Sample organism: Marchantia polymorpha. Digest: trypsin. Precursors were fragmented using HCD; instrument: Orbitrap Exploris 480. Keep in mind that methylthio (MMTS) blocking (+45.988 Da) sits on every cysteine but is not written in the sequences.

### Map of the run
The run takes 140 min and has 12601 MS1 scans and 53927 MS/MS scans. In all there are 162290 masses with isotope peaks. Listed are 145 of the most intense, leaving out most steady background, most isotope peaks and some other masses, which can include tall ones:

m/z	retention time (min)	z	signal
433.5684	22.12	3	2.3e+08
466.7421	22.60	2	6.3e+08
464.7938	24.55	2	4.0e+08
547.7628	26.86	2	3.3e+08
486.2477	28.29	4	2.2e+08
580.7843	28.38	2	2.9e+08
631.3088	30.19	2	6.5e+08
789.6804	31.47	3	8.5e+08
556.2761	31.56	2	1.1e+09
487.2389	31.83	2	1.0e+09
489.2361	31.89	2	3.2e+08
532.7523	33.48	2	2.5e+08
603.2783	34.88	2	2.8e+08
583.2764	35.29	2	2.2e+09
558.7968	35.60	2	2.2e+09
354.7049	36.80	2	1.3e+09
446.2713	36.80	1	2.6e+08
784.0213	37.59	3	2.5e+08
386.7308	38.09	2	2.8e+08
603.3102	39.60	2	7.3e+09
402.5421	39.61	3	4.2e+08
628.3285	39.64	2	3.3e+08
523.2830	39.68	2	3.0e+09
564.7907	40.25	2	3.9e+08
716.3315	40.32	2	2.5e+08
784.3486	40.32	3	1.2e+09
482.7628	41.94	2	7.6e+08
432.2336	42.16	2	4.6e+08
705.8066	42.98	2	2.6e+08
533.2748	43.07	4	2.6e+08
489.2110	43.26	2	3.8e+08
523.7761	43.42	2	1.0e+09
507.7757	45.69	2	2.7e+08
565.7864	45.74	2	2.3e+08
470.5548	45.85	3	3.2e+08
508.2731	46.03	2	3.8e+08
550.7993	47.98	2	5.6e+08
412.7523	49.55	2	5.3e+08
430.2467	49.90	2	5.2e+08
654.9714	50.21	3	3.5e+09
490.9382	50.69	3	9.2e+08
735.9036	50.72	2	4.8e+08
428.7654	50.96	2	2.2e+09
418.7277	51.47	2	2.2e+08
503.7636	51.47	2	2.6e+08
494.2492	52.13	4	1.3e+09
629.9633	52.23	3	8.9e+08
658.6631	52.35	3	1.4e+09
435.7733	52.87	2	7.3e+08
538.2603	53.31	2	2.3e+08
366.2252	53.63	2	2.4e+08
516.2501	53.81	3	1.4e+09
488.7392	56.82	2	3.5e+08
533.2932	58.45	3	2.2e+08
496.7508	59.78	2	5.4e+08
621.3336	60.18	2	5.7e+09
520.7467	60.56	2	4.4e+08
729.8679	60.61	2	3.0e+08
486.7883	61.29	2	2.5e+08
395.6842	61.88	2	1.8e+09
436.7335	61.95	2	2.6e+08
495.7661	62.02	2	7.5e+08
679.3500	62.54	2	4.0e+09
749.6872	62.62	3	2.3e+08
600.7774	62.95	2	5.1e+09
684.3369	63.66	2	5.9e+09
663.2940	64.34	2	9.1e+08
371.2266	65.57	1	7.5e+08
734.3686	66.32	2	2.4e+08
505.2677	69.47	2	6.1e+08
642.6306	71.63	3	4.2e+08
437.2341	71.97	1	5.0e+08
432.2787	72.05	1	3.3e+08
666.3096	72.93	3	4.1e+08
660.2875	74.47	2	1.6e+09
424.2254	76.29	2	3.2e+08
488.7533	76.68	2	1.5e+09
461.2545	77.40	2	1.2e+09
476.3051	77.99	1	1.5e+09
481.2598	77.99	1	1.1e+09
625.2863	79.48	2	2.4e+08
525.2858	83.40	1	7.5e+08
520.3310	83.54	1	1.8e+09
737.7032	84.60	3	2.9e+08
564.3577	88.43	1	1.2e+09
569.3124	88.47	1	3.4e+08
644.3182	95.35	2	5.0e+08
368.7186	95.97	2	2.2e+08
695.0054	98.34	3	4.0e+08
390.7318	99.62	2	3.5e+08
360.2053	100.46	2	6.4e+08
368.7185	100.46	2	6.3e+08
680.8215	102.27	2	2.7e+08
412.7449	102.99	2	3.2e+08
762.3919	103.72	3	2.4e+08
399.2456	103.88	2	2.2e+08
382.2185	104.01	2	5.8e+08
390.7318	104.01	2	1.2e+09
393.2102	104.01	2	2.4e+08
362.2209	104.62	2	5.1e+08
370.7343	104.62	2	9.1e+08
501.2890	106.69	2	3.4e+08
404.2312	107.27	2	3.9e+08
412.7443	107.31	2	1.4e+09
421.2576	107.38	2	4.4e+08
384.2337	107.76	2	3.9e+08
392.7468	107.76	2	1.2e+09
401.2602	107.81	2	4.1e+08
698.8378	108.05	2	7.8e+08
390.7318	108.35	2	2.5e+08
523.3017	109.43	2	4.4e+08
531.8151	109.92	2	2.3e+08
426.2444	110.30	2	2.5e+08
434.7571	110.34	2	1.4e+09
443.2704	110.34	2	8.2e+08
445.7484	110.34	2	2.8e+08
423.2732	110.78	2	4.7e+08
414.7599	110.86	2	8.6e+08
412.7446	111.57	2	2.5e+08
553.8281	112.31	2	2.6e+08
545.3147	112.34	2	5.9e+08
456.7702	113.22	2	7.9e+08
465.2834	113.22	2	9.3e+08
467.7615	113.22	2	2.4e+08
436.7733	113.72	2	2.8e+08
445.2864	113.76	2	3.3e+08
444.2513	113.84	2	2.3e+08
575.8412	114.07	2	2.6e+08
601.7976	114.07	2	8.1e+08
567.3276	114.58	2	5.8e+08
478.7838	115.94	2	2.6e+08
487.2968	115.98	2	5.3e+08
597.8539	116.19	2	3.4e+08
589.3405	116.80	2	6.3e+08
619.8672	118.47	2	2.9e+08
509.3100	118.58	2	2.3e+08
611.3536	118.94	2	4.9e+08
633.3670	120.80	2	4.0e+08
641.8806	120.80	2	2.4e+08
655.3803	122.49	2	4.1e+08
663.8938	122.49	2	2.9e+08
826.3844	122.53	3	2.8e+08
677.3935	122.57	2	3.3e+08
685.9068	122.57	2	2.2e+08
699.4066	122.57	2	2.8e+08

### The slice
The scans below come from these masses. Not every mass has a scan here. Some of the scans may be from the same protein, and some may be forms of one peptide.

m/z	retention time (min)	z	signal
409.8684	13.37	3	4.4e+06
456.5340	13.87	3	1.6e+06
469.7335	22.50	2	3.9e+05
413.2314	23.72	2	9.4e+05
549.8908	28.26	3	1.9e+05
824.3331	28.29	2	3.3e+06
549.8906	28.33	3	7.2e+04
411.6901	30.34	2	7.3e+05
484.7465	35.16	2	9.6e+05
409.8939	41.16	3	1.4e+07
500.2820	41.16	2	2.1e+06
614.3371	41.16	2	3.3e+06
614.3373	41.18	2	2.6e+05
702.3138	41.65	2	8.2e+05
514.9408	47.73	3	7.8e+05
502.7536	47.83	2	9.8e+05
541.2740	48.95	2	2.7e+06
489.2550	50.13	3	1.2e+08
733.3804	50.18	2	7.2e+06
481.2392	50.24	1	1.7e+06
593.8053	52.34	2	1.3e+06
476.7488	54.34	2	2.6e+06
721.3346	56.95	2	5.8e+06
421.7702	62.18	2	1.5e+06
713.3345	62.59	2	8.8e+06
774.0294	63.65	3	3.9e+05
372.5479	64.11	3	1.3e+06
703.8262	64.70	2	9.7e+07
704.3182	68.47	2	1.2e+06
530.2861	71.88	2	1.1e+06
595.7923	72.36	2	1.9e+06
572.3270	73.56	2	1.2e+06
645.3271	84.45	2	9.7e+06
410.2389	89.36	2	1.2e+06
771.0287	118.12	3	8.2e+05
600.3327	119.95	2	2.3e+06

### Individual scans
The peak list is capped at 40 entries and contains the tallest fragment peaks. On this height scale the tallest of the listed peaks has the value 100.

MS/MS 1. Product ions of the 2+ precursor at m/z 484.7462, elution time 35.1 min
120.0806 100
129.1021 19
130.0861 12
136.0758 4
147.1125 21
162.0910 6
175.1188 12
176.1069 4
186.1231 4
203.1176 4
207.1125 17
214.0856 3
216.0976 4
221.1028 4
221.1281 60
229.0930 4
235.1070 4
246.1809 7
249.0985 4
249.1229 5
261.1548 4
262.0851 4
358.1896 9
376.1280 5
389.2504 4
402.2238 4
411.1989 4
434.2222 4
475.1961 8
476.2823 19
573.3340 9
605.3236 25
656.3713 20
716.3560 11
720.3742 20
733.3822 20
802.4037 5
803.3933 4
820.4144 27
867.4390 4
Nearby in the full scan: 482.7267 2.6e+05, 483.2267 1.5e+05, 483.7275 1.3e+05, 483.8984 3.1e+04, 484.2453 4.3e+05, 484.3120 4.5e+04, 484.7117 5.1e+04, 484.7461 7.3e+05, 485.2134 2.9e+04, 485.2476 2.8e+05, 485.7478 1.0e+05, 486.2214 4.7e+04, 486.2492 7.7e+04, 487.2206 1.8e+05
Peptide: TFM[+15.9949]NNVVK
Est. probability: 95%
Alternative assignments: n/a
Source protein: Cullin-associated NEDD8-dissociated protein 1 (Mp_1g02440, A0AAF6AKQ6)
Fragment ions: 120.0806 imm F; 129.1021 y1-H2O; 130.0861 y1-NH3; 147.1125 y1; 221.1281 a2; 229.0930 internal-NN; 246.1809 y2; 249.1229 b2; 262.0851 internal-M[+15.9949]N; 376.1280 internal-M[+15.9949]NN; 402.2238 y7-CH4SO++; 434.2222 y7++; 475.1961 internal-M[+15.9949]NNV; 573.3340 y5; 656.3713 y6-CH4SO; 720.3742 y6; 867.4390 y7

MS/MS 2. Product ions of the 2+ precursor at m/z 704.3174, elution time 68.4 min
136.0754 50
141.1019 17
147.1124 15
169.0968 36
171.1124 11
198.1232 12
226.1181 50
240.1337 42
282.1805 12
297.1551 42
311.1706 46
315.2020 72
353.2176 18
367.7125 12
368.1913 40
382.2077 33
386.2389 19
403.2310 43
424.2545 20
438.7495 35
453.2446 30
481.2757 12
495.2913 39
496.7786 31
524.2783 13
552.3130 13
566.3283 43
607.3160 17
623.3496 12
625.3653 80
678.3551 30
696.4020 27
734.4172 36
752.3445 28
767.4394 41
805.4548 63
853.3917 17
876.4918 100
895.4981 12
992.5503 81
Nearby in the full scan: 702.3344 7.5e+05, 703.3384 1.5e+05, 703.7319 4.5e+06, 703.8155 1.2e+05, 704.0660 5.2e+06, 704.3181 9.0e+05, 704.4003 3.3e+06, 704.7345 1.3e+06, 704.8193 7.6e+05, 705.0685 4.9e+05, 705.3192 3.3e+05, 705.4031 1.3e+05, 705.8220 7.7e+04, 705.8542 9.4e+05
Peptide: LN[+0.9840]YYTPDYETK
Est. probability: 55%
Alternative assignments: n/a
Source protein: a variant or close relative of Ribulose bisphosphate carboxylase large chain (rbcL, P06292), if the peptide is right
Fragment ions: 136.0754 imm Y; 147.1124 y1; 752.3445 y6; 853.3917 y7

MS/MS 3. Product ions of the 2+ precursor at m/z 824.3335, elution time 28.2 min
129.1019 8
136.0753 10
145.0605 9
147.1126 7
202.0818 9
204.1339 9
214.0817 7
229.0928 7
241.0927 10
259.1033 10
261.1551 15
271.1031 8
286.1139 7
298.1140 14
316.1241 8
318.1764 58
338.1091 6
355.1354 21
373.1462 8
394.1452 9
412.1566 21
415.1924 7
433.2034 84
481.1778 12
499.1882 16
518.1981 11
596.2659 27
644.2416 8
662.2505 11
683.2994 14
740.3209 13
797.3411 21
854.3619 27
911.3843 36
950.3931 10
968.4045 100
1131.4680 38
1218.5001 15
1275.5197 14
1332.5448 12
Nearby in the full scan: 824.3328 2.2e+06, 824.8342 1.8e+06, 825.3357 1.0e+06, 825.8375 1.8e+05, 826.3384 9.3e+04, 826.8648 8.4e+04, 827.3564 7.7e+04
Peptide: SGGGGGGSYGGGGGSYN[+0.9840]GGGK
Est. probability: 99%
Alternative assignments: n/a
Source protein: Uncharacterized protein (AXG93_1175s1590, A0A176VMH6)
Fragment ions: 129.1019 y1-H2O; 136.0753 imm Y; 145.0605 b2; 147.1126 y1; 202.0818 b3; 204.1339 y2; 229.0928 internal-GGGG; 241.0927 b4-H2O; 259.1033 b4; 261.1551 y3; 298.1140 b5-H2O; 316.1241 b5; 318.1764 y4; 355.1354 b6-H2O; 373.1462 b6; 412.1566 b7-H2O; 433.2034 y5; 499.1882 b8-H2O; 596.2659 y6; 662.2505 b9-H2O; 683.2994 y7; 740.3209 y8; 797.3411 y9; 854.3619 y10; 911.3843 y11; 950.3931 y12-H2O; 968.4045 y12; 1131.4680 y13; 1218.5001 y14; 1275.5197 y15; 1332.5448 y16

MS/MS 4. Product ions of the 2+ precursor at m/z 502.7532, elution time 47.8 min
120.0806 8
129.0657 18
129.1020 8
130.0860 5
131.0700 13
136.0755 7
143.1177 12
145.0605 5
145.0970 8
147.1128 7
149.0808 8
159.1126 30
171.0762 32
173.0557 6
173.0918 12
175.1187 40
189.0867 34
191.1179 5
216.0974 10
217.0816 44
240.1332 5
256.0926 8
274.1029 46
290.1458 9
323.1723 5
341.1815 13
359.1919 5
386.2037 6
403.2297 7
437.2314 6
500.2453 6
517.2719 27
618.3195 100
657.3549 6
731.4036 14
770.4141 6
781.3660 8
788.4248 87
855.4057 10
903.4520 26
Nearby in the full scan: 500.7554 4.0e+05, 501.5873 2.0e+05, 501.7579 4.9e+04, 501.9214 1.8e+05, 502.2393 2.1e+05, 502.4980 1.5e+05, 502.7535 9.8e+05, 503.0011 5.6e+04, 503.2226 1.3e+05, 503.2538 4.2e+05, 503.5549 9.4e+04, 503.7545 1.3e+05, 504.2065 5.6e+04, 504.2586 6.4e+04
Peptide: TDGLTNLDR
Est. probability: 99%
Alternative assignments: n/a
Source protein: Ribulose bisphosphate carboxylase large chain (rbcL, P06292)
Fragment ions: 145.0605 internal-DG-CO; 173.0557 internal-DG; 175.1187 y1; 189.0867 a2; 216.0974 internal-TN; 217.0816 b2; 256.0926 b3-H2O; 274.1029 b3; 290.1458 y2; 386.2037 y3-NH3; 403.2297 y3; 500.2453 y4-NH3; 517.2719 y4; 618.3195 y5; 731.4036 y6; 770.4141 y7-H2O; 788.4248 y7; 903.4520 y8

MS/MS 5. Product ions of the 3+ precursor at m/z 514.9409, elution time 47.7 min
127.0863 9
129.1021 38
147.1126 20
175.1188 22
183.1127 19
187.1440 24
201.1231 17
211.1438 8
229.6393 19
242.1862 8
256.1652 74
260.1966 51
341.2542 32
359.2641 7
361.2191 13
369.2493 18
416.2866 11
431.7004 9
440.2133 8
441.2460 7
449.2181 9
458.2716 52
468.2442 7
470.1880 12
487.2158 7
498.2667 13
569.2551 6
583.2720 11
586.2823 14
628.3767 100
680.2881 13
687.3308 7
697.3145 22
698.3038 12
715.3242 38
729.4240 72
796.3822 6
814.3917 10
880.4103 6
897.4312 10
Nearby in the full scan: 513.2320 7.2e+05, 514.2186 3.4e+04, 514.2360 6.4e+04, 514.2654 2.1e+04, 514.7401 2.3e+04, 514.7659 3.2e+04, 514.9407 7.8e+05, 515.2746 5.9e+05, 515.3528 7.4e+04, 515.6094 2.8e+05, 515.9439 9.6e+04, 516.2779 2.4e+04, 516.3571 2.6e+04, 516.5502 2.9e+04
Peptide: EVKEDNVTLGPSVR
Est. probability: 90%
Alternative assignments: n/a
Source protein: 40S ribosomal protein S14 (AXG93_2167s1260, A0A176W5Q9)
Fragment ions: 175.1188 y1; 201.1231 a2; 229.6393 y4++; 361.2191 y3; 441.2460 y4-NH3; 449.2181 b8-H2O++; 458.2716 y4; 468.2442 b4-H2O; 487.2158 internal-KEDN; 498.2667 y5-NH3; 583.2720 b5-H2O; 628.3767 y6; 687.3308 a6; 697.3145 b6-H2O; 698.3038 b6-NH3; 715.3242 b6; 729.4240 y7; 796.3822 b7-H2O; 814.3917 b7; 897.4312 b8-H2O

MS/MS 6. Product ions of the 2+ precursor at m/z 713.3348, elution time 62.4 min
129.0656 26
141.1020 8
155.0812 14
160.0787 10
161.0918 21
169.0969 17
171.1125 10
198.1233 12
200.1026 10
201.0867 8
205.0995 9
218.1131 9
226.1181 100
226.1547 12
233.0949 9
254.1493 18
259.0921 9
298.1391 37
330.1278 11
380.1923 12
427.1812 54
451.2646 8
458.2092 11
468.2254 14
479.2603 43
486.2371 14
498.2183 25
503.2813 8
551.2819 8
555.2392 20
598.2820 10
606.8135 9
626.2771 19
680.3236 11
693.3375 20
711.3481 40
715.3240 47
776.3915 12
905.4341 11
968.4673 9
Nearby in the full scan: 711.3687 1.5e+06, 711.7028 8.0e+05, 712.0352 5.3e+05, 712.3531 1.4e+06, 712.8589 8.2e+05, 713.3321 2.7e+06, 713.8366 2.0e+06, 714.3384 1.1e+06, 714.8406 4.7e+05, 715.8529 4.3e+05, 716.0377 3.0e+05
Peptide: MTPQPGVPAEEAGAA
Est. probability: 90%
Alternative assignments: n/a
Source protein: a variant or close relative of Ribulose bisphosphate carboxylase large chain (rbcL, P06292)
Fragment ions: 161.0918 y2; 200.1026 y3-H2O; 205.0995 a2; 218.1131 y3; 233.0949 b2; 254.1493 internal-PGV; 298.1391 internal-PAE; 330.1278 internal-AEE; 380.1923 internal-PQPG; 427.1812 internal-PAEE; 458.2092 b4; 479.2603 internal-PQPGV; 498.2183 internal-PAEEA; 551.2819 internal-PGVPAE; 555.2392 internal-PAEEAG; 693.3375 b7-H2O; 711.3481 b7; 715.3240 y8; 968.4673 y11

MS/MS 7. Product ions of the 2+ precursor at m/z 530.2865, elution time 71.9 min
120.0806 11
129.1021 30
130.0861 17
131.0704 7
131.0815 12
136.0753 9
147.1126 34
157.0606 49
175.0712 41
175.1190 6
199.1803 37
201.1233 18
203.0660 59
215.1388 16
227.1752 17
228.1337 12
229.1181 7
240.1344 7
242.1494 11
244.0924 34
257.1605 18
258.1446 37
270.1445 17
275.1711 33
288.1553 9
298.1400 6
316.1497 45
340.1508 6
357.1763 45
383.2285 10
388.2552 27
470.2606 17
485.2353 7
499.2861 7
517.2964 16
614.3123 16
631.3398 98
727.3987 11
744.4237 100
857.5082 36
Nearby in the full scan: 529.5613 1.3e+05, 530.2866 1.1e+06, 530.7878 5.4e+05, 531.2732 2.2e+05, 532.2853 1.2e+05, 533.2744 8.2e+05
Peptide: SDLLNELQK
Est. probability: 99%
Alternative assignments: n/a
Source protein: Cullin-associated NEDD8-dissociated protein 1 (Mp_1g02440, A0AAF6AKQ6)
Fragment ions: 129.1021 y1-H2O; 130.0861 y1-NH3; 147.1126 y1; 175.0712 a2; 199.1803 internal-LL-CO; 201.1233 internal-DL-CO; 203.0660 b2; 227.1752 internal-LL; 228.1337 internal-LN; 229.1181 internal-DL; 242.1494 internal-LQ; 244.0924 internal-NE; 257.1605 y2-H2O; 258.1446 y2-NH3; 275.1711 y2; 288.1553 a3; 298.1400 b3-H2O; 316.1497 b3; 357.1763 internal-LNE; 388.2552 y3; 470.2606 internal-LLNE; 485.2353 internal-NELQ; 499.2861 y4-H2O; 517.2964 y4; 614.3123 y5-NH3; 631.3398 y5; 727.3987 y6-NH3; 744.4237 y6; 857.5082 y7

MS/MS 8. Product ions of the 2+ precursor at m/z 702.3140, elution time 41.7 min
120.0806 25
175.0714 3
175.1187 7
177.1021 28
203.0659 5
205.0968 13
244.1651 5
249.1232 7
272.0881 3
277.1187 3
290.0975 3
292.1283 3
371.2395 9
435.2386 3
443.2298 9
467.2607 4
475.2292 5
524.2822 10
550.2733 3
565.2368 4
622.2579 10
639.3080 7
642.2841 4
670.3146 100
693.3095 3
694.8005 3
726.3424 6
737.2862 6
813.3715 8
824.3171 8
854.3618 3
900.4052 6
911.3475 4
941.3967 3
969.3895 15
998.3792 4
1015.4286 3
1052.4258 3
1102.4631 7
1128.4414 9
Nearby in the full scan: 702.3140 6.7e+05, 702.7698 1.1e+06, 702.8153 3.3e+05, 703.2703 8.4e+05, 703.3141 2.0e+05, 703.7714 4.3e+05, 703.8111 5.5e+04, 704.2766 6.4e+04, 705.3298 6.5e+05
Peptide: [-17.0265]-QEVDRNEDM[+15.9949]IR
Est. probability: 90%
Alternative assignments: n/a
Source protein: Cullin-associated NEDD8-dissociated protein 1 (Mp_1g02440, A0AAF6AKQ6)
Fragment ions: 175.1187 y1; 371.2395 y3-CH4SO; 435.2386 y3; 443.2298 y7-CH4SO++; 475.2292 y7++; 670.3146 precursor-CH4SO++; 693.3095 precursor-H2O++; 854.3618 b7; 941.3967 a8; 969.3895 b8; 1052.4258 b9-CH4SO

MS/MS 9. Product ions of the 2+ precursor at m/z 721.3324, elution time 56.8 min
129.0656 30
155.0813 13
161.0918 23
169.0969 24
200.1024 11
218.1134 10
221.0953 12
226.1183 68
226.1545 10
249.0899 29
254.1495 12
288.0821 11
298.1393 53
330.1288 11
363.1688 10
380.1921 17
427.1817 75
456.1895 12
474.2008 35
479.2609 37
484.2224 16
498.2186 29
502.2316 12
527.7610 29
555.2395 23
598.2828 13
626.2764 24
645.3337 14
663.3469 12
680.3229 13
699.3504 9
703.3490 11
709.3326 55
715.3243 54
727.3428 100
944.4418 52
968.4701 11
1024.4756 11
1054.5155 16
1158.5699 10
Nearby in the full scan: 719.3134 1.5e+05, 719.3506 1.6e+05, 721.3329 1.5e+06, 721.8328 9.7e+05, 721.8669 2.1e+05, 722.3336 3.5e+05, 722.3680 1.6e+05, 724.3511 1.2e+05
Compared with scan 6, the neutral mass is about 16.00 Da heavier. Shared peaks include scan 6's y2, y3, y8 and y11. Moved by the same mass: scan 6's b2 to 249.0899, b4 to 474.2008, b7 to 727.3428.
Peptide: M[+15.9949]TPQPGVPAEEAGAA
Est. probability: 90%
Alternative assignments: n/a
Source protein: a variant or close relative of Ribulose bisphosphate carboxylase large chain (rbcL, P06292)
Fragment ions: 161.0918 y2; 200.1024 y3-H2O; 218.1134 y3; 221.0953 a2; 249.0899 b2; 254.1495 internal-PGV; 298.1393 internal-PAE; 330.1288 internal-AEE; 380.1921 internal-PQPG; 427.1817 internal-PAEE; 456.1895 b4-H2O; 474.2008 b4; 479.2609 internal-PQPGV; 498.2186 internal-PAEEA; 555.2395 internal-PAEEAG; 663.3469 b7-CH4SO; 699.3504 a7; 709.3326 b7-H2O; 715.3243 y8; 727.3428 b7; 968.4701 y11; 1024.4756 b10

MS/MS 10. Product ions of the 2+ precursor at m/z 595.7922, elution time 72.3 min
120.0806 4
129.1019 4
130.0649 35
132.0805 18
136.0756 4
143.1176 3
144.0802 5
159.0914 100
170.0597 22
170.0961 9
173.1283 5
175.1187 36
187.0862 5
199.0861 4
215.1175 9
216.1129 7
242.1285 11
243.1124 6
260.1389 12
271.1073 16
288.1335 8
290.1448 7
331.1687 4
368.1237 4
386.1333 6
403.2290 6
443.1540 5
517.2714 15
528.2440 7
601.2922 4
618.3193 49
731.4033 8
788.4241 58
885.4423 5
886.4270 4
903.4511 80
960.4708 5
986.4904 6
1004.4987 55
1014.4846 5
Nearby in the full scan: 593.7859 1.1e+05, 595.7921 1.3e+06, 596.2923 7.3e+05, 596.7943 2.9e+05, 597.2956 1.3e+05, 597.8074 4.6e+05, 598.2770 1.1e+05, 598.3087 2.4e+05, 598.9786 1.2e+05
Relative to scan 4, the neutral mass is about 186.08 Da heavier. Recurring here: scan 4's y1, y2, y3, y4, y5, y6, y7 and y8.
Peptide: WTDGLTNLDR
Est. probability: 99%
Alternative assignments: n/a
Source protein: Ribulose bisphosphate carboxylase large chain (rbcL, P06292)
Fragment ions: 159.0914 imm W; 175.1187 y1; 260.1389 a2; 288.1335 b2; 290.1448 y2; 403.2290 y3; 517.2714 y4; 601.2922 y5-NH3; 618.3193 y5; 731.4033 y6; 788.4241 y7; 885.4423 y8-H2O; 886.4270 y8-NH3; 903.4511 y8; 986.4904 y9-H2O; 1004.4987 y9

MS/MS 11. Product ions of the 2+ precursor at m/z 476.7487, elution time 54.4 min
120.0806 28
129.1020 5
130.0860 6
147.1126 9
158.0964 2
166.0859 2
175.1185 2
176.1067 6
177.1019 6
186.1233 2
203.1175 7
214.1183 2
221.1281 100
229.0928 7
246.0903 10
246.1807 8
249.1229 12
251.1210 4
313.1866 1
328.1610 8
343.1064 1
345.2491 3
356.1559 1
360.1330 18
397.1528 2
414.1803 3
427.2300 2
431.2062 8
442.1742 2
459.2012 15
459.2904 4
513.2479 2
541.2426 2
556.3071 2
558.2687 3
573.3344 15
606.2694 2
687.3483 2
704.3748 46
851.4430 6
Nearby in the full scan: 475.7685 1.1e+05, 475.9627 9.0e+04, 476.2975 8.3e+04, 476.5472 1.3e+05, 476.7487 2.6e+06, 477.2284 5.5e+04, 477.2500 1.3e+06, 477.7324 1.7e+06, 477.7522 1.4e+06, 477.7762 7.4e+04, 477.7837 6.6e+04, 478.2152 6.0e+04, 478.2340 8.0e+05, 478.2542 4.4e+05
Relative to scan 1, the neutral mass is about 16.00 Da lighter. Recurring here: that scan's b2, y1, y2 and y5. Shifted by that mass: scan 1's y6 to 704.3748, y7 to 851.4430.
Peptide: TFMNNVVK
Est. probability: 99%
Alternative assignments: n/a
Source protein: Cullin-associated NEDD8-dissociated protein 1 (Mp_1g02440, A0AAF6AKQ6)
Fragment ions: 120.0806 imm F; 129.1020 y1-H2O; 130.0860 y1-NH3; 147.1126 y1; 186.1233 internal-NV-CO; 214.1183 internal-NV; 221.1281 a2; 229.0928 internal-NN; 246.0903 internal-MN; 246.1807 y2; 249.1229 b2; 313.1866 internal-NVV; 328.1610 internal-NNV; 345.2491 y3; 360.1330 internal-MNN; 427.2300 internal-NNVV; 459.2012 internal-MNNV; 459.2904 y4; 556.3071 y5-NH3; 573.3344 y5; 687.3483 y6-NH3; 704.3748 y6; 851.4430 y7

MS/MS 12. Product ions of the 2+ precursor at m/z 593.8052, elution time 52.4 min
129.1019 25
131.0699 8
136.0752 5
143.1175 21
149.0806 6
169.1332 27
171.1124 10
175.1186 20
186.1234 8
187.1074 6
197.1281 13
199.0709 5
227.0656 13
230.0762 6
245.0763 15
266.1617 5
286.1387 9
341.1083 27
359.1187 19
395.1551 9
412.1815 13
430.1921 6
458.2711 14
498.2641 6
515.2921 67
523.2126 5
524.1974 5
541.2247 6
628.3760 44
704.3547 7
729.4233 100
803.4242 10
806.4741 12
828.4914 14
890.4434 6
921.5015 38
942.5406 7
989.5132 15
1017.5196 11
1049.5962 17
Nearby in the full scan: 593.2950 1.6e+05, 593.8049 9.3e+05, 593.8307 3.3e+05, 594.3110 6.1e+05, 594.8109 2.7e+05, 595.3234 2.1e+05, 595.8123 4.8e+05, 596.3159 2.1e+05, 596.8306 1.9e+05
Compared with scan 5, this peptide measures about 356.21 Da lighter. Recurring here: scan 5's y1, y4, y6 and y7. Shifted by that mass: that scan's b6 to 359.1187 (b3 here).
Peptide: EDNVTLGPSVR
Est. probability: 99%
Alternative assignments: n/a
Source protein: 40S ribosomal protein S14 (AXG93_2167s1260, A0A176W5Q9)
Fragment ions: 143.1175 internal-LG-CO; 171.1124 internal-LG; 175.1186 y1; 187.1074 internal-SV; 227.0656 b2-H2O; 230.0762 internal-DN; 245.0763 b2; 341.1083 b3-H2O; 359.1187 b3; 430.1921 internal-DNVT; 458.2711 y4; 498.2641 y5-NH3; 515.2921 y5; 541.2247 b5-H2O; 628.3760 y6; 729.4233 y7; 828.4914 y8; 942.5406 y9

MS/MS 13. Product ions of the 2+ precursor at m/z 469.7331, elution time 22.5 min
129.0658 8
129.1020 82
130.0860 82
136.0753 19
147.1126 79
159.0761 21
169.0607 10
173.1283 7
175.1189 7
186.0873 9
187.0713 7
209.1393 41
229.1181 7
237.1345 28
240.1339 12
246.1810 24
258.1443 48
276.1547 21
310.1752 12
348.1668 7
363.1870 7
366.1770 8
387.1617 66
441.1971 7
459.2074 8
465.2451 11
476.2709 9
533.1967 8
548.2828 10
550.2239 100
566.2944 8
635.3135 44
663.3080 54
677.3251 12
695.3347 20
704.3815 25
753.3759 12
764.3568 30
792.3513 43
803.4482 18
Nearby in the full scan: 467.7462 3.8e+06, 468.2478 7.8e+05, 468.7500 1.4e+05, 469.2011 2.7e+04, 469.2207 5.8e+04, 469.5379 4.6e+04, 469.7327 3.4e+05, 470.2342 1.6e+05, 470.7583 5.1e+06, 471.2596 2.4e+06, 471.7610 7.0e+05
Peptide: RDDYIEK
Est. probability: 95%
Alternative assignments: n/a
Source protein: Ribulose bisphosphate carboxylase large chain (rbcL, P06292)
Fragment ions: 129.1020 y1-H2O; 130.0860 y1-NH3; 136.0753 imm Y; 147.1126 y1; 258.1443 y2-H2O; 276.1547 y2; 387.1617 b3; 533.1967 b4-NH3; 550.2239 b4; 635.3135 a5; 663.3080 b5; 764.3568 a6; 792.3513 b6

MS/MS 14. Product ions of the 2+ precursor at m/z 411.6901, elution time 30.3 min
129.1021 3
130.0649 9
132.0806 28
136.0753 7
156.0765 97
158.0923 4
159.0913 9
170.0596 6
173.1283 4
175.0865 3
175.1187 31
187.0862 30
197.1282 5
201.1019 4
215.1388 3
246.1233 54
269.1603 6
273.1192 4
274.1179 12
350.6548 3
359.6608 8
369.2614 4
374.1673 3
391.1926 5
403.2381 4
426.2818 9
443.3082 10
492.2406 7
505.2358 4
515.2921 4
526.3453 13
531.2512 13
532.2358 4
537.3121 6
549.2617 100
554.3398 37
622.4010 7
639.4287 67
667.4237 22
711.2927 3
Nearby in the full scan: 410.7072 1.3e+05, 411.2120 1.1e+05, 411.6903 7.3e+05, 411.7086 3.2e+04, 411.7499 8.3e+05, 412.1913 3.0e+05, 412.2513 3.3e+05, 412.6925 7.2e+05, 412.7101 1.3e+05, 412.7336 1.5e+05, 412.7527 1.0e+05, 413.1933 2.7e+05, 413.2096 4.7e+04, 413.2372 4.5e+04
Peptide: SWGTTDR
Est. probability: 98%
Alternative assignments: n/a
Source protein: Uncharacterized protein (AXG93_1175s1590, A0A176VMH6)
Fragment ions: 158.0923 y1-NH3; 159.0913 imm W; 175.1187 y1; 246.1233 a2; 273.1192 y2-NH3; 274.1179 b2; 359.6608 y6-NH3++; 374.1673 y3-NH3; 391.1926 y3; 492.2406 y4; 531.2512 y5-H2O; 532.2358 y5-NH3; 549.2617 y5

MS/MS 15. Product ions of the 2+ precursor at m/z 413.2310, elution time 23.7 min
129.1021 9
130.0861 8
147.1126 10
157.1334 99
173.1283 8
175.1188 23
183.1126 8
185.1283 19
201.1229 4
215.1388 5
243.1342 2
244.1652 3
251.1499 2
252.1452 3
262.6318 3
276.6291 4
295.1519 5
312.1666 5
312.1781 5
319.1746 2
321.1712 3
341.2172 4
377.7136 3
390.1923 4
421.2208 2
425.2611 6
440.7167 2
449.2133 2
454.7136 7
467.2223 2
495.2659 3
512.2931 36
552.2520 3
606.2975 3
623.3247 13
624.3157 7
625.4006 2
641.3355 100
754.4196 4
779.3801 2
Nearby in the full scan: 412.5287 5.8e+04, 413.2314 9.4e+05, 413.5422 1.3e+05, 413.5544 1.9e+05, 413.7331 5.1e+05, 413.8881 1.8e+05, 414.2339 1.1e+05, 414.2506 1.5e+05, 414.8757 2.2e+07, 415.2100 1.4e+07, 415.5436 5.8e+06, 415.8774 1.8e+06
Peptide: AIESLHR
Est. probability: 99%
Alternative assignments: n/a
Source protein: Cullin-associated NEDD8-dissociated protein 1 (Mp_1g02440, A0AAF6AKQ6)
Fragment ions: 157.1334 a2; 173.1283 internal-SL-CO; 175.1188 y1; 183.1126 internal-SL-H2O; 185.1283 b2; 201.1229 internal-SL; 215.1388 internal-IE-CO; 243.1342 internal-IE; 251.1499 internal-LH; 295.1519 y2-NH3; 312.1666 y5-H2O++; 312.1781 y2; 321.1712 y5++; 377.7136 y6++; 425.2611 y3; 467.2223 internal-ESLH; 495.2659 y4-NH3; 512.2931 y4; 623.3247 y5-H2O; 641.3355 y5; 754.4196 y6

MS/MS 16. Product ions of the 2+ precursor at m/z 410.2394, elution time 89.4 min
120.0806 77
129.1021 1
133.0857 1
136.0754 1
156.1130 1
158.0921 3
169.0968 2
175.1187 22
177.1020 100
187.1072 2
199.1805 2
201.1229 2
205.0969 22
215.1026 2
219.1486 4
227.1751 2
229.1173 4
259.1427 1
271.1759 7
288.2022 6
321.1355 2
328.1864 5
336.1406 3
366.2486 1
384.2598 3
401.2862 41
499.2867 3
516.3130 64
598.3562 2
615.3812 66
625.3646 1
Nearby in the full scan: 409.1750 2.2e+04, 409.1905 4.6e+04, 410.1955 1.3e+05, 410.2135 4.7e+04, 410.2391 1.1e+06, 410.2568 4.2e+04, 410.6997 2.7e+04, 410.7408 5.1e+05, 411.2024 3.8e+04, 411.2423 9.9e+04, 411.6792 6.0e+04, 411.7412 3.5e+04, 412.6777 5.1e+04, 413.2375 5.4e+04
Peptide: GFVDLLR
Est. probability: 99%
Alternative assignments: n/a
Source protein: Ribulose bisphosphate carboxylase large chain (rbcL, P06292)
Fragment ions: 120.0806 imm F; 158.0921 y1-NH3; 175.1187 y1; 177.1020 a2; 187.1072 internal-VD-CO; 199.1805 internal-LL-CO; 201.1229 internal-DL-CO; 205.0969 b2; 215.1026 internal-VD; 227.1751 internal-LL; 229.1173 internal-DL; 271.1759 y2-NH3; 288.2022 y2; 328.1864 internal-VDL; 384.2598 y3-NH3; 401.2862 y3; 499.2867 y4-NH3; 516.3130 y4; 598.3562 y5-NH3; 615.3812 y5

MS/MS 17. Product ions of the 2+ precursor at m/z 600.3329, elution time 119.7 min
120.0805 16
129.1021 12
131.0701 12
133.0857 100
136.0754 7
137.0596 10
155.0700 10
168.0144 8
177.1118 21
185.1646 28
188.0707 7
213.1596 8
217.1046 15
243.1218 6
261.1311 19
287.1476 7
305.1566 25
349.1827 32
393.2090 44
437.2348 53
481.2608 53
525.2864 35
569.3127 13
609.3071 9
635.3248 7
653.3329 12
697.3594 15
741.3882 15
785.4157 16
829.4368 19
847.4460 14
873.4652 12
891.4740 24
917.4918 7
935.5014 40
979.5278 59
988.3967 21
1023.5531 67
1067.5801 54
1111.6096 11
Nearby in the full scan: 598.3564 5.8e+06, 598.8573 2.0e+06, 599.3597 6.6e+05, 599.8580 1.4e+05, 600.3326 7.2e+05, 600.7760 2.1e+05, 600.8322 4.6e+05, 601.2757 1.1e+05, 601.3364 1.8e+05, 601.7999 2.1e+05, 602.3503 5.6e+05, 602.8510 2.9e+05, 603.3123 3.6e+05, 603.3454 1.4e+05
Peptide: unidentified

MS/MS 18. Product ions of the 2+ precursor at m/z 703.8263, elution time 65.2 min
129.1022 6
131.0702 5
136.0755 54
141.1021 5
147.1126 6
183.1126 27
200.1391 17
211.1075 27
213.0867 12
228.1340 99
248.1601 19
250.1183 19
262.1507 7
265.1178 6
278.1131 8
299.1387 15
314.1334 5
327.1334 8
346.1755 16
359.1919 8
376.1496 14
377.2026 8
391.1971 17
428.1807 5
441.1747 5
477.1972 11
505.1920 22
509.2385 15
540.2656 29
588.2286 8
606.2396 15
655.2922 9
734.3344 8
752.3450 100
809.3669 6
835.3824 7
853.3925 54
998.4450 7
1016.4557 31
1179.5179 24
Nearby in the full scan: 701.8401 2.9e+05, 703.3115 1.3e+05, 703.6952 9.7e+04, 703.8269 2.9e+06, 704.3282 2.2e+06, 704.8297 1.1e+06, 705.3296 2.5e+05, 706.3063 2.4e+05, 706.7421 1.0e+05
Peptide: LNYYTPDYETK
Est. probability: 99%
Alternative assignments: n/a
Source protein: a variant or close relative of Ribulose bisphosphate carboxylase large chain (rbcL, P06292)
Fragment ions: 129.1022 y1-H2O; 136.0755 imm Y; 147.1126 y1; 200.1391 a2; 211.1075 b2-NH3; 213.0867 internal-PD; 228.1340 b2; 248.1601 y2; 250.1183 internal-NY-CO; 265.1178 internal-YT; 278.1131 internal-NY; 299.1387 internal-YY-CO; 314.1334 internal-TPD; 327.1334 internal-YY; 359.1919 y3-H2O; 376.1496 internal-PDY; 377.2026 y3; 391.1971 b3; 428.1807 internal-YYT; 441.1747 internal-NYY; 477.1972 internal-YTPD; 505.1920 internal-PDYE; 540.2656 y4; 606.2396 internal-PDYET; 655.2922 y5; 734.3344 y6-H2O; 752.3450 y6; 835.3824 y7-H2O; 853.3925 y7; 998.4450 y8-H2O; 1016.4557 y8; 1179.5179 y9

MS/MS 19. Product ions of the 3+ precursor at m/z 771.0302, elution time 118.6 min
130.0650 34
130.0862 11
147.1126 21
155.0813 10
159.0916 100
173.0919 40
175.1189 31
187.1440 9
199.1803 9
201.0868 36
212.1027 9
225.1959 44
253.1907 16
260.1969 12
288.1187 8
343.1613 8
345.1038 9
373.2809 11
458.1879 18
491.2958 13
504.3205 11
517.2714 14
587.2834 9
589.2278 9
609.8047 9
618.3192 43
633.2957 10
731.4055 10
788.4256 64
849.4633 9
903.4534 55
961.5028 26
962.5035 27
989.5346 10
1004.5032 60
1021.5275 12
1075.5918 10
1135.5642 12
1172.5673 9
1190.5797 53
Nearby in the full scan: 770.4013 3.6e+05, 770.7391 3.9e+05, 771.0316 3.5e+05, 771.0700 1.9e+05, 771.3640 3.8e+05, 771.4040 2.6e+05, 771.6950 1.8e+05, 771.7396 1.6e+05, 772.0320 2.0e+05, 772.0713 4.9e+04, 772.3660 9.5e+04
Relative to scan 10, this peptide measures about 1120.50 Da heavier. Recurring here: scan 10's y1, y4, y5, y6, y7, y8 and y9.
Peptide: AESSTGTWTTVWTDGLTNLDR
Est. probability: 99%
Alternative assignments: n/a
Source protein: Ribulose bisphosphate carboxylase large chain (rbcL, P06292)
Fragment ions: 159.0916 imm W; 173.0919 a2; 175.1189 y1; 201.0868 b2; 288.1187 b3; 343.1613 internal-NLD; 458.1879 b5-H2O; 517.2714 y4; 587.2834 y10-NH3++; 618.3192 y5; 731.4055 y6; 788.4256 y7; 903.4534 y8; 1004.5032 y9; 1172.5673 y10-H2O; 1190.5797 y10

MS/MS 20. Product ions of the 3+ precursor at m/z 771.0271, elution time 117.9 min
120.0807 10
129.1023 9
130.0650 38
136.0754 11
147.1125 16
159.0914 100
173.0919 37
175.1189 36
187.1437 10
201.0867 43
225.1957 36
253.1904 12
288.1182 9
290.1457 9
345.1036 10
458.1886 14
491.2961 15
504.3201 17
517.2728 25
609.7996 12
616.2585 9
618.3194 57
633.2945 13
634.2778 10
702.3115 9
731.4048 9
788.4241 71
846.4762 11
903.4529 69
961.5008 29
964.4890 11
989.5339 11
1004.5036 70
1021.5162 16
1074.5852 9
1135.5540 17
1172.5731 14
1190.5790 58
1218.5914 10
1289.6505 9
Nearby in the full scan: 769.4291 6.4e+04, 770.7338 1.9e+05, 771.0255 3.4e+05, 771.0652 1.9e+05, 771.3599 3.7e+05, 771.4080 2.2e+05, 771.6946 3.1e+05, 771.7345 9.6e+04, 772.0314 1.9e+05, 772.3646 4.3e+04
The same precursor as scan 19. The peaks in common include that scan's y1, y4, y5, y6, y7, y8, y9 and y10.
Peptide: AESSTGTWTTVWTDGLTNLDR
Est. probability: 90%
Alternative assignments: n/a
Source protein: Ribulose bisphosphate carboxylase large chain (rbcL, P06292)
Fragment ions: 159.0914 imm W; 173.0919 a2; 175.1189 y1; 201.0867 b2; 288.1182 b3; 290.1457 y2; 458.1886 b5-H2O; 517.2728 y4; 616.2585 b7-H2O; 618.3194 y5; 731.4048 y6; 788.4241 y7; 903.4529 y8; 1004.5036 y9; 1172.5731 y10-H2O; 1190.5790 y10; 1289.6505 y11

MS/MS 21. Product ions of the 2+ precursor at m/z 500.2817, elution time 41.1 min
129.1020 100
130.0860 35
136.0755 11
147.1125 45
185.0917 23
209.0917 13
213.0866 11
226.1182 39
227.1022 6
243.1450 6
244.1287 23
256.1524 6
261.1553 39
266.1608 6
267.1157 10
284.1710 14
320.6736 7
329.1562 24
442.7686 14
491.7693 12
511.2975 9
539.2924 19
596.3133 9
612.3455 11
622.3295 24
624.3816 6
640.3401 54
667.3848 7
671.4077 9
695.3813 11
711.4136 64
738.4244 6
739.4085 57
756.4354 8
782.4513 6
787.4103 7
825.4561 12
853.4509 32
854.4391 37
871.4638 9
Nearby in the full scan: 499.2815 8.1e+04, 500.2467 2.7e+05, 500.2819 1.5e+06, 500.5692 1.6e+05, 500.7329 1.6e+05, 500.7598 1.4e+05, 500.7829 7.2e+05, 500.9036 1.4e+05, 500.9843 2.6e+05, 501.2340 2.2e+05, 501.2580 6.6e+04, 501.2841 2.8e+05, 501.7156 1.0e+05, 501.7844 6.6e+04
Peptide: DGRPITVNK
Est. probability: 99%
Alternative assignments: n/a
Source protein: Uncharacterized protein (AXG93_1175s1590, A0A176VMH6)
Fragment ions: 129.1020 y1-H2O; 130.0860 y1-NH3; 147.1125 y1; 243.1450 y2-H2O; 244.1287 y2-NH3; 261.1553 y2; 320.6736 b6++; 329.1562 b3; 442.7686 y8++; 491.7693 precursor-NH3++; 511.2975 a5; 539.2924 b5; 612.3455 a6; 622.3295 b6-H2O; 640.3401 b6; 671.4077 y6; 711.4136 a7; 739.4085 b7; 825.4561 a8; 853.4509 b8

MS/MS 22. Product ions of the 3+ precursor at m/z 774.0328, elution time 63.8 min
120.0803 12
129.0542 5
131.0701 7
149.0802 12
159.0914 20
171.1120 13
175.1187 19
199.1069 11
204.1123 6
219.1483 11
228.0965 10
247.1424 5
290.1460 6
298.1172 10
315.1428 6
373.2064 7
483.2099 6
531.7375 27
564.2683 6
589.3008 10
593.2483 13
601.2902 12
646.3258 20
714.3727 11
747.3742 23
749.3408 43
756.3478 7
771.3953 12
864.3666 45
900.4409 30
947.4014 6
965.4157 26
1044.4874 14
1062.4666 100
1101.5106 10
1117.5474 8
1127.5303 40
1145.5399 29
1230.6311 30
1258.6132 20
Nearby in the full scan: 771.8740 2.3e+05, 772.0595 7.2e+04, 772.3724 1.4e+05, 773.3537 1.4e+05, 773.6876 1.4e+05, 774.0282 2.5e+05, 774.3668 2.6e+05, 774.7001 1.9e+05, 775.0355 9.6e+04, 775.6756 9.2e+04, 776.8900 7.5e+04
Peptide: LRTDDLGESGTIPTN[+0.9840]GVSSEDR
Est. probability: 99%
Alternative assignments: n/a
Source protein: STAS domain-containing protein (AXG93_3791s1010, A0A176WQ44)
Fragment ions: 171.1120 internal-LG; 175.1187 y1; 199.1069 internal-PT; 290.1460 y2; 483.2099 y9++; 531.7375 y10++; 564.2683 b11-H2O++; 593.2483 y5; 601.2902 b5; 714.3727 b6; 749.3408 y7; 771.3953 b7; 864.3666 y8; 900.4409 b8; 947.4014 y9-H2O; 965.4157 y9; 1044.4874 b10; 1062.4666 y10; 1117.5474 a11; 1127.5303 b11-H2O; 1145.5399 b11; 1230.6311 a12; 1258.6132 b12

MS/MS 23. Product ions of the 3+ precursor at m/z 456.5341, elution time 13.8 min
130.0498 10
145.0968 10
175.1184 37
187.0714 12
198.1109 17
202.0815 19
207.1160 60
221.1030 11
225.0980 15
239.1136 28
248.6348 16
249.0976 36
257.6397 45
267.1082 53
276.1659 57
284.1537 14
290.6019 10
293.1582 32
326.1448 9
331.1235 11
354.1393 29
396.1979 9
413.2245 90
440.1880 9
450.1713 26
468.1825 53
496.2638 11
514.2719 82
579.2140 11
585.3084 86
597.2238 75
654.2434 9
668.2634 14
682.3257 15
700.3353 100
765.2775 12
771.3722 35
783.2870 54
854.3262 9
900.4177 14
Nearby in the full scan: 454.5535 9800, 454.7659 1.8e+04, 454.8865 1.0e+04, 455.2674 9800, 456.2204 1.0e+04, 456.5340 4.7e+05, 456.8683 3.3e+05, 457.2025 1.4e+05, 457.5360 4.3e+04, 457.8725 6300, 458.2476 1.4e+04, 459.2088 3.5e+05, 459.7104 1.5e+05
Peptide: [+42.0106]-SHSNEADATHTR
Est. probability: 99%
Alternative assignments: n/a
Source protein: STAS domain-containing protein (AXG93_3791s1010, A0A176WQ44)
Fragment ions: 130.0498 b1; 175.1184 y1; 187.0714 internal-AD; 198.1109 y3-H2O++; 202.0815 internal-SN; 207.1160 y3++; 225.0980 internal-HS; 239.1136 a2; 248.6348 y4-H2O++; 249.0976 b2-H2O; 257.6397 y4++; 267.1082 b2; 276.1659 y2; 284.1537 y5-H2O++; 290.6019 b5-NH3++; 293.1582 y5++; 326.1448 a3; 331.1235 internal-SNE; 354.1393 b3; 396.1979 y3-NH3; 413.2245 y3; 440.1880 a4; 450.1713 b4-H2O; 468.1825 b4; 496.2638 y4-H2O; 514.2719 y4; 579.2140 b5-H2O; 585.3084 y5; 597.2238 b5; 668.2634 b6; 682.3257 y6-H2O; 700.3353 y6; 765.2775 b7-H2O; 771.3722 y7; 783.2870 b7; 854.3262 b8; 900.4177 y8

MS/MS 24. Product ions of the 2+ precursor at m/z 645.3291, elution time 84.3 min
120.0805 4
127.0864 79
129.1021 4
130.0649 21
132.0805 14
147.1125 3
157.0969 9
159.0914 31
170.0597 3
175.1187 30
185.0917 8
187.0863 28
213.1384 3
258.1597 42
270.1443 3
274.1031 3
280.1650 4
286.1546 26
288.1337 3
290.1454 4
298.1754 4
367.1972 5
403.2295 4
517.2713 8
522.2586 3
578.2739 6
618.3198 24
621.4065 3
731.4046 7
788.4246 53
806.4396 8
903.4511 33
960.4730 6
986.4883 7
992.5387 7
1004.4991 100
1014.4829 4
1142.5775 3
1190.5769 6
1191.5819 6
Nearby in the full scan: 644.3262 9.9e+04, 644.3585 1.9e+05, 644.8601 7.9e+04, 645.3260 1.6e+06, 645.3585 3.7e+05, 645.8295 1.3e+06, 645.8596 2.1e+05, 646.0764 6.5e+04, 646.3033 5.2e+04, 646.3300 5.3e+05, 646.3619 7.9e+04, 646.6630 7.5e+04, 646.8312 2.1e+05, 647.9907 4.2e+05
Compared with scan 10, the neutral mass is about 99.07 Da heavier. Recurring here: scan 10's y2, y3, y4, y5, y6, y7, y8 and y9.
Peptide: VWTDGLTNLDR
Est. probability: 99%
Alternative assignments: n/a
Source protein: Ribulose bisphosphate carboxylase large chain (rbcL, P06292)
Fragment ions: 159.0914 imm W; 175.1187 y1; 258.1597 a2; 274.1031 internal-TDG; 286.1546 b2; 288.1337 internal-WT; 290.1454 y2; 403.2295 y3; 517.2713 y4; 618.3198 y5; 731.4046 y6; 788.4246 y7; 903.4511 y8; 986.4883 y9-H2O; 1004.4991 y9; 1190.5769 y10; 1191.5819 y10 M+1

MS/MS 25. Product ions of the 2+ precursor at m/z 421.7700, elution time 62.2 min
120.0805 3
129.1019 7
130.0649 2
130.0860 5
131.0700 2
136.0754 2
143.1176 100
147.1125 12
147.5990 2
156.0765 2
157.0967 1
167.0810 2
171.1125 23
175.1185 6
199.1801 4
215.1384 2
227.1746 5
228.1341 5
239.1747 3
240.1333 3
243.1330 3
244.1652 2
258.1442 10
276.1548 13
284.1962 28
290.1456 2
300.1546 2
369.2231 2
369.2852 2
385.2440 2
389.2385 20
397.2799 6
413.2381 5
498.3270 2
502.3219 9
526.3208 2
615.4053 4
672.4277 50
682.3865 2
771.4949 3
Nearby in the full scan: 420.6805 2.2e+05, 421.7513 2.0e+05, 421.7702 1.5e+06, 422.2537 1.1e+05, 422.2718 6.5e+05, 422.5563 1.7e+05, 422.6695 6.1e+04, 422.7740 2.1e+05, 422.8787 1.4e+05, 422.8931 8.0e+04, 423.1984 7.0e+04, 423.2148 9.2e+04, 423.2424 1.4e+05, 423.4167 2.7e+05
Peptide: AVGLILEK
Est. probability: 99%
Alternative assignments: n/a
Source protein: Cullin-associated NEDD8-dissociated protein 1 (Mp_1g02440, A0AAF6AKQ6)
Fragment ions: 129.1019 y1-H2O; 130.0860 y1-NH3; 143.1176 a2; 147.1125 y1; 157.0967 internal-VG; 171.1125 b2; 199.1801 internal-LI-CO; 215.1384 internal-LE-CO; 227.1746 internal-LI; 228.1341 b3; 243.1330 internal-LE; 258.1442 y2-H2O; 276.1548 y2; 284.1962 internal-GLI; 389.2385 y3; 397.2799 internal-GLIL; 502.3219 y4; 615.4053 y5; 672.4277 y6; 771.4949 y7

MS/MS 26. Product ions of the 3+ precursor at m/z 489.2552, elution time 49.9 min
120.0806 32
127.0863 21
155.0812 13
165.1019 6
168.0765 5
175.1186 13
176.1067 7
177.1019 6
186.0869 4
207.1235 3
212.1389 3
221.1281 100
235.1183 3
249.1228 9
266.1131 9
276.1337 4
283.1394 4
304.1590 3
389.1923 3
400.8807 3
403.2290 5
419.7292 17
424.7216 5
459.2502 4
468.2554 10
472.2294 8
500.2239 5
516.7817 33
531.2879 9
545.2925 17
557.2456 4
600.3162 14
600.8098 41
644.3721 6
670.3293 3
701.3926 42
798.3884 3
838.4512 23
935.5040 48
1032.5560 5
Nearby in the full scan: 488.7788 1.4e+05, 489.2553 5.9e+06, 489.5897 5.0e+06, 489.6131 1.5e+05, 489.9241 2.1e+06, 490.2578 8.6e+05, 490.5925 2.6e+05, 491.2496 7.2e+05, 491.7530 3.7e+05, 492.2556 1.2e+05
Peptide: TFQGPPHGIQVER
Est. probability: 99%
Alternative assignments: n/a
Source protein: Ribulose bisphosphate carboxylase large chain (rbcL, P06292)
Fragment ions: 120.0806 imm F; 127.0863 internal-GP-CO; 155.0812 internal-GP; 175.1186 y1; 186.0869 internal-QG; 207.1235 internal-PH-CO; 221.1281 a2; 235.1183 internal-PH; 249.1228 b2; 276.1337 internal-FQ; 283.1394 internal-QGP; 304.1590 y2; 389.1923 internal-GPPH; 403.2290 y3; 419.7292 y7++; 459.2502 y8-H2O++; 468.2554 y8++; 516.7817 y9++; 531.2879 y4; 545.2925 y10++; 600.3162 y11-H2O++; 600.8098 y11-NH3++; 644.3721 y5; 701.3926 y6; 838.4512 y7; 935.5040 y8; 1032.5560 y9

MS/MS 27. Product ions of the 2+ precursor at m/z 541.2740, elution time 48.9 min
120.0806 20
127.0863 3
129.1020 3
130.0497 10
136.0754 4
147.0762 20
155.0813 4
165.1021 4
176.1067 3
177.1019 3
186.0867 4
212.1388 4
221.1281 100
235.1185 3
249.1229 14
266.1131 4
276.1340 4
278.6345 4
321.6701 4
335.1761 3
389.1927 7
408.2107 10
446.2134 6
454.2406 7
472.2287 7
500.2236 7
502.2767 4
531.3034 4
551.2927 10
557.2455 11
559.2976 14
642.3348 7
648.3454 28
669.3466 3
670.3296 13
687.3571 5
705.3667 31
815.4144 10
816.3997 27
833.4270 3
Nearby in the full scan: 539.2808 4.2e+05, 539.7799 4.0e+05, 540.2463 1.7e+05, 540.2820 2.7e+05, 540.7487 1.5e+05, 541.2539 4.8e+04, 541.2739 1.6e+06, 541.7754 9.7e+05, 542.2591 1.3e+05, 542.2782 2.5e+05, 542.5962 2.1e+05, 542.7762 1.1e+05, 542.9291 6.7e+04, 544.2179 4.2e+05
Against scan 26, this peptide measures about 384.21 Da lighter. Shared peaks include scan 26's b2. Shifted by that mass: scan 26's y4 to 147.0762 (y1 here), y7 to 454.2406 (y4 here), y8 to 551.2927 (y5 here), y9 to 648.3454 (y6 here).
Peptide: TFQGPPHGIQ
Est. probability: 99%
Alternative assignments: n/a
Source protein: Ribulose bisphosphate carboxylase large chain (rbcL, P06292)
Fragment ions: 120.0806 imm F; 127.0863 internal-GP-CO; 130.0497 y1-NH3; 147.0762 y1; 155.0813 internal-GP; 186.0867 internal-QG; 221.1281 a2; 235.1185 internal-PH; 249.1229 b2; 276.1340 internal-FQ; 389.1927 internal-GPPH; 454.2406 y4; 502.2767 internal-PPHGI; 551.2927 y5; 648.3454 y6; 705.3667 y7; 816.3997 y8-NH3; 833.4270 y8

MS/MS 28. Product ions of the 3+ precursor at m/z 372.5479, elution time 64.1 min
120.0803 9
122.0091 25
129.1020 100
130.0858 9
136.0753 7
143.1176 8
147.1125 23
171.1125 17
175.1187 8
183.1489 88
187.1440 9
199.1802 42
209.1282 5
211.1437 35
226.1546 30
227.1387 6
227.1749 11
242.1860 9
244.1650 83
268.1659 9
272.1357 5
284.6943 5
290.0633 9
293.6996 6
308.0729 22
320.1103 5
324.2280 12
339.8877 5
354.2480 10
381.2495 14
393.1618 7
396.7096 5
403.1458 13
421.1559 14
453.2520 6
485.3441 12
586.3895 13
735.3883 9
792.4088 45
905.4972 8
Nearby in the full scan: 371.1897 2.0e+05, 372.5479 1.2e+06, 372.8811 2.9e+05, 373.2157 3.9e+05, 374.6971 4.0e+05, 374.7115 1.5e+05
Peptide: PLLGCTIKPK
Est. probability: 99%
Alternative assignments: n/a
Source protein: Ribulose bisphosphate carboxylase large chain (rbcL, P06292)
Fragment ions: 129.1020 y1-H2O; 130.0858 y1-NH3; 143.1176 internal-LG-CO; 147.1125 y1; 171.1125 internal-LG; 183.1489 a2; 199.1802 internal-LL-CO; 211.1437 b2; 226.1546 y2-H2O; 227.1387 y2-NH3; 227.1749 internal-LL; 242.1860 internal-IK; 244.1650 y2; 284.6943 y5-H2O++; 290.0633 internal-GCT-H2O; 293.6996 y5++; 308.0729 internal-GCT; 320.1103 internal-LGC; 324.2280 b3; 354.2480 y3-H2O; 381.2495 b4; 396.7096 y7++; 421.1559 internal-LGCT; 453.2520 y8++; 485.3441 y4; 586.3895 y5; 735.3883 y6; 792.4088 y7; 905.4972 y8

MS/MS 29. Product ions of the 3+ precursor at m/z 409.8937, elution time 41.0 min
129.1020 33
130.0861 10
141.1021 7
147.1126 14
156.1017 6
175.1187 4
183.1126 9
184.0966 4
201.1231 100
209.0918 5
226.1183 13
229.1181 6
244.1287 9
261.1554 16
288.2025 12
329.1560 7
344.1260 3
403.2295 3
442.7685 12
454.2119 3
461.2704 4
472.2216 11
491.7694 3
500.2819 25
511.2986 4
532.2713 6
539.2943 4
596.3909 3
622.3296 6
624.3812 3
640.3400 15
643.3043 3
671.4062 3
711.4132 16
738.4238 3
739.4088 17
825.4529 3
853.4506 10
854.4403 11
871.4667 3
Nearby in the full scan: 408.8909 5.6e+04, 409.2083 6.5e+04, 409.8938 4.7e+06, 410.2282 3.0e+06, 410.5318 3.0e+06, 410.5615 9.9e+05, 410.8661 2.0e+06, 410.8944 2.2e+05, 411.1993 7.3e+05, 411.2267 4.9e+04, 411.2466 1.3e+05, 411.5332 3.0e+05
Compared with scan 21, this peptide measures about 228.11 Da heavier. The two peak together, so the shorter may have broken off the longer in the ion source. The peaks in common include scan 21's y1, y2, y6 and y8++.
Peptide: DLDGRPITVNK
Est. probability: 99%
Alternative assignments: n/a
Source protein: Uncharacterized protein (AXG93_1175s1590, A0A176VMH6)
Fragment ions: 129.1020 y1-H2O; 130.0861 y1-NH3; 147.1126 y1; 201.1231 a2; 229.1181 b2; 244.1287 y2-NH3; 261.1554 y2; 329.1560 internal-DGR; 442.7685 y8++; 461.2704 y4; 491.7694 y9-NH3++; 500.2819 y9++; 671.4062 y6

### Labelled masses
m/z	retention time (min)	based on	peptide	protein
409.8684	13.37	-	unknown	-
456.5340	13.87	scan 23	[+42.0106]-SHSNEADATHTR	STAS domain-containing protein (A0A176WQ44)
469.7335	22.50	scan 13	RDDYIEK	rbcL
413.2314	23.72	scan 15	AIESLHR	Cullin-associated NEDD8-dissociated protein 1 (A0AAF6AKQ6)
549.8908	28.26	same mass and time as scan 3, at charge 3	SGGGGGGSYGGGGGSYN[+0.9840]GGGK	Uncharacterized protein (A0A176VMH6)
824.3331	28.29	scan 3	SGGGGGGSYGGGGGSYN[+0.9840]GGGK	Uncharacterized protein (A0A176VMH6)
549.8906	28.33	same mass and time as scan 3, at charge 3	SGGGGGGSYGGGGGSYN[+0.9840]GGGK	Uncharacterized protein (A0A176VMH6)
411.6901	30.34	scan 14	SWGTTDR	Uncharacterized protein (A0A176VMH6)
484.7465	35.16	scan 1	TFM[+15.9949]NNVVK	Cullin-associated NEDD8-dissociated protein 1 (A0AAF6AKQ6)
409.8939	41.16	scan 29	DLDGRPITVNK	Uncharacterized protein (A0A176VMH6)
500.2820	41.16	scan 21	DGRPITVNK	Uncharacterized protein (A0A176VMH6)
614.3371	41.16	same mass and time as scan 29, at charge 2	DLDGRPITVNK	Uncharacterized protein (A0A176VMH6)
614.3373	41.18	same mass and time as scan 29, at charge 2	DLDGRPITVNK	Uncharacterized protein (A0A176VMH6)
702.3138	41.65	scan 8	[-17.0265]-QEVDRNEDM[+15.9949]IR	Cullin-associated NEDD8-dissociated protein 1 (A0AAF6AKQ6)
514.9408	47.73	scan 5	EVKEDNVTLGPSVR	40S ribosomal protein S14 (A0A176W5Q9)
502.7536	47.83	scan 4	TDGLTNLDR	rbcL
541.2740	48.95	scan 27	TFQGPPHGIQ	rbcL
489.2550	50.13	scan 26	TFQGPPHGIQVER	rbcL
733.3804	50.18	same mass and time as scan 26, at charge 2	TFQGPPHGIQVER	rbcL
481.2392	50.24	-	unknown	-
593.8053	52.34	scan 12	EDNVTLGPSVR	40S ribosomal protein S14 (A0A176W5Q9)
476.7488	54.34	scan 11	TFMNNVVK	Cullin-associated NEDD8-dissociated protein 1 (A0AAF6AKQ6)
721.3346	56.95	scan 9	M[+15.9949]TPQPGVPAEEAGAA	a variant or close relative of rbcL
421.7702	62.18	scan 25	AVGLILEK	Cullin-associated NEDD8-dissociated protein 1 (A0AAF6AKQ6)
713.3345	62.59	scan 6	MTPQPGVPAEEAGAA	a variant or close relative of rbcL
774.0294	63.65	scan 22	LRTDDLGESGTIPTN[+0.9840]GVSSEDR	STAS domain-containing protein (A0A176WQ44)
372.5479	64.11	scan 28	PLLGCTIKPK	rbcL
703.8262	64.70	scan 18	LNYYTPDYETK	a variant or close relative of rbcL
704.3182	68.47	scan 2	LN[+0.9840]YYTPDYETK (uncertain)	a variant or close relative of rbcL, if the peptide is right
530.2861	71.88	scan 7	SDLLNELQK	Cullin-associated NEDD8-dissociated protein 1 (A0AAF6AKQ6)
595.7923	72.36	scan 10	WTDGLTNLDR	rbcL
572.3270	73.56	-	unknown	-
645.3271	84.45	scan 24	VWTDGLTNLDR	rbcL
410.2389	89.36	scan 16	GFVDLLR	rbcL
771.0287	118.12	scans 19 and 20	AESSTGTWTTVWTDGLTNLDR	rbcL
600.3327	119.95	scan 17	unknown	-

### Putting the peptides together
- Scans 1, 7, 8, 11, 15 and 25: 5 peptides of Cullin-associated NEDD8-dissociated protein 1 (Mp_1g02440, A0AAF6AKQ6). These scans cover residues 5-12, 26-34, 1170-1180, 1185-1191 and 1203-1210 of its 1238 residues.
- Scans 3, 14, 21 and 29: 4 peptides of Uncharacterized protein (AXG93_1175s1590, A0A176VMH6). These scans cover residues 15-21, 116-126 and 131-151 of its 304 residues.
- Scans 4, 6, 9, 10, 13, 16, 18, 19, 20, 24, 26, 27 and 28: 11 peptides of Ribulose bisphosphate carboxylase large chain (rbcL, P06292) or of its close relatives. Scan 2 may belong here too.
- Scans 5 and 12: 2 peptides of 40S ribosomal protein S14 (AXG93_2167s1260, A0A176W5Q9). These scans cover residues 9-22 of its 151 residues.
- Scans 22 and 23: 2 peptides of STAS domain-containing protein (AXG93_3791s1010, A0A176WQ44). These scans cover residues 2-13 and 15-36 of its 675 residues.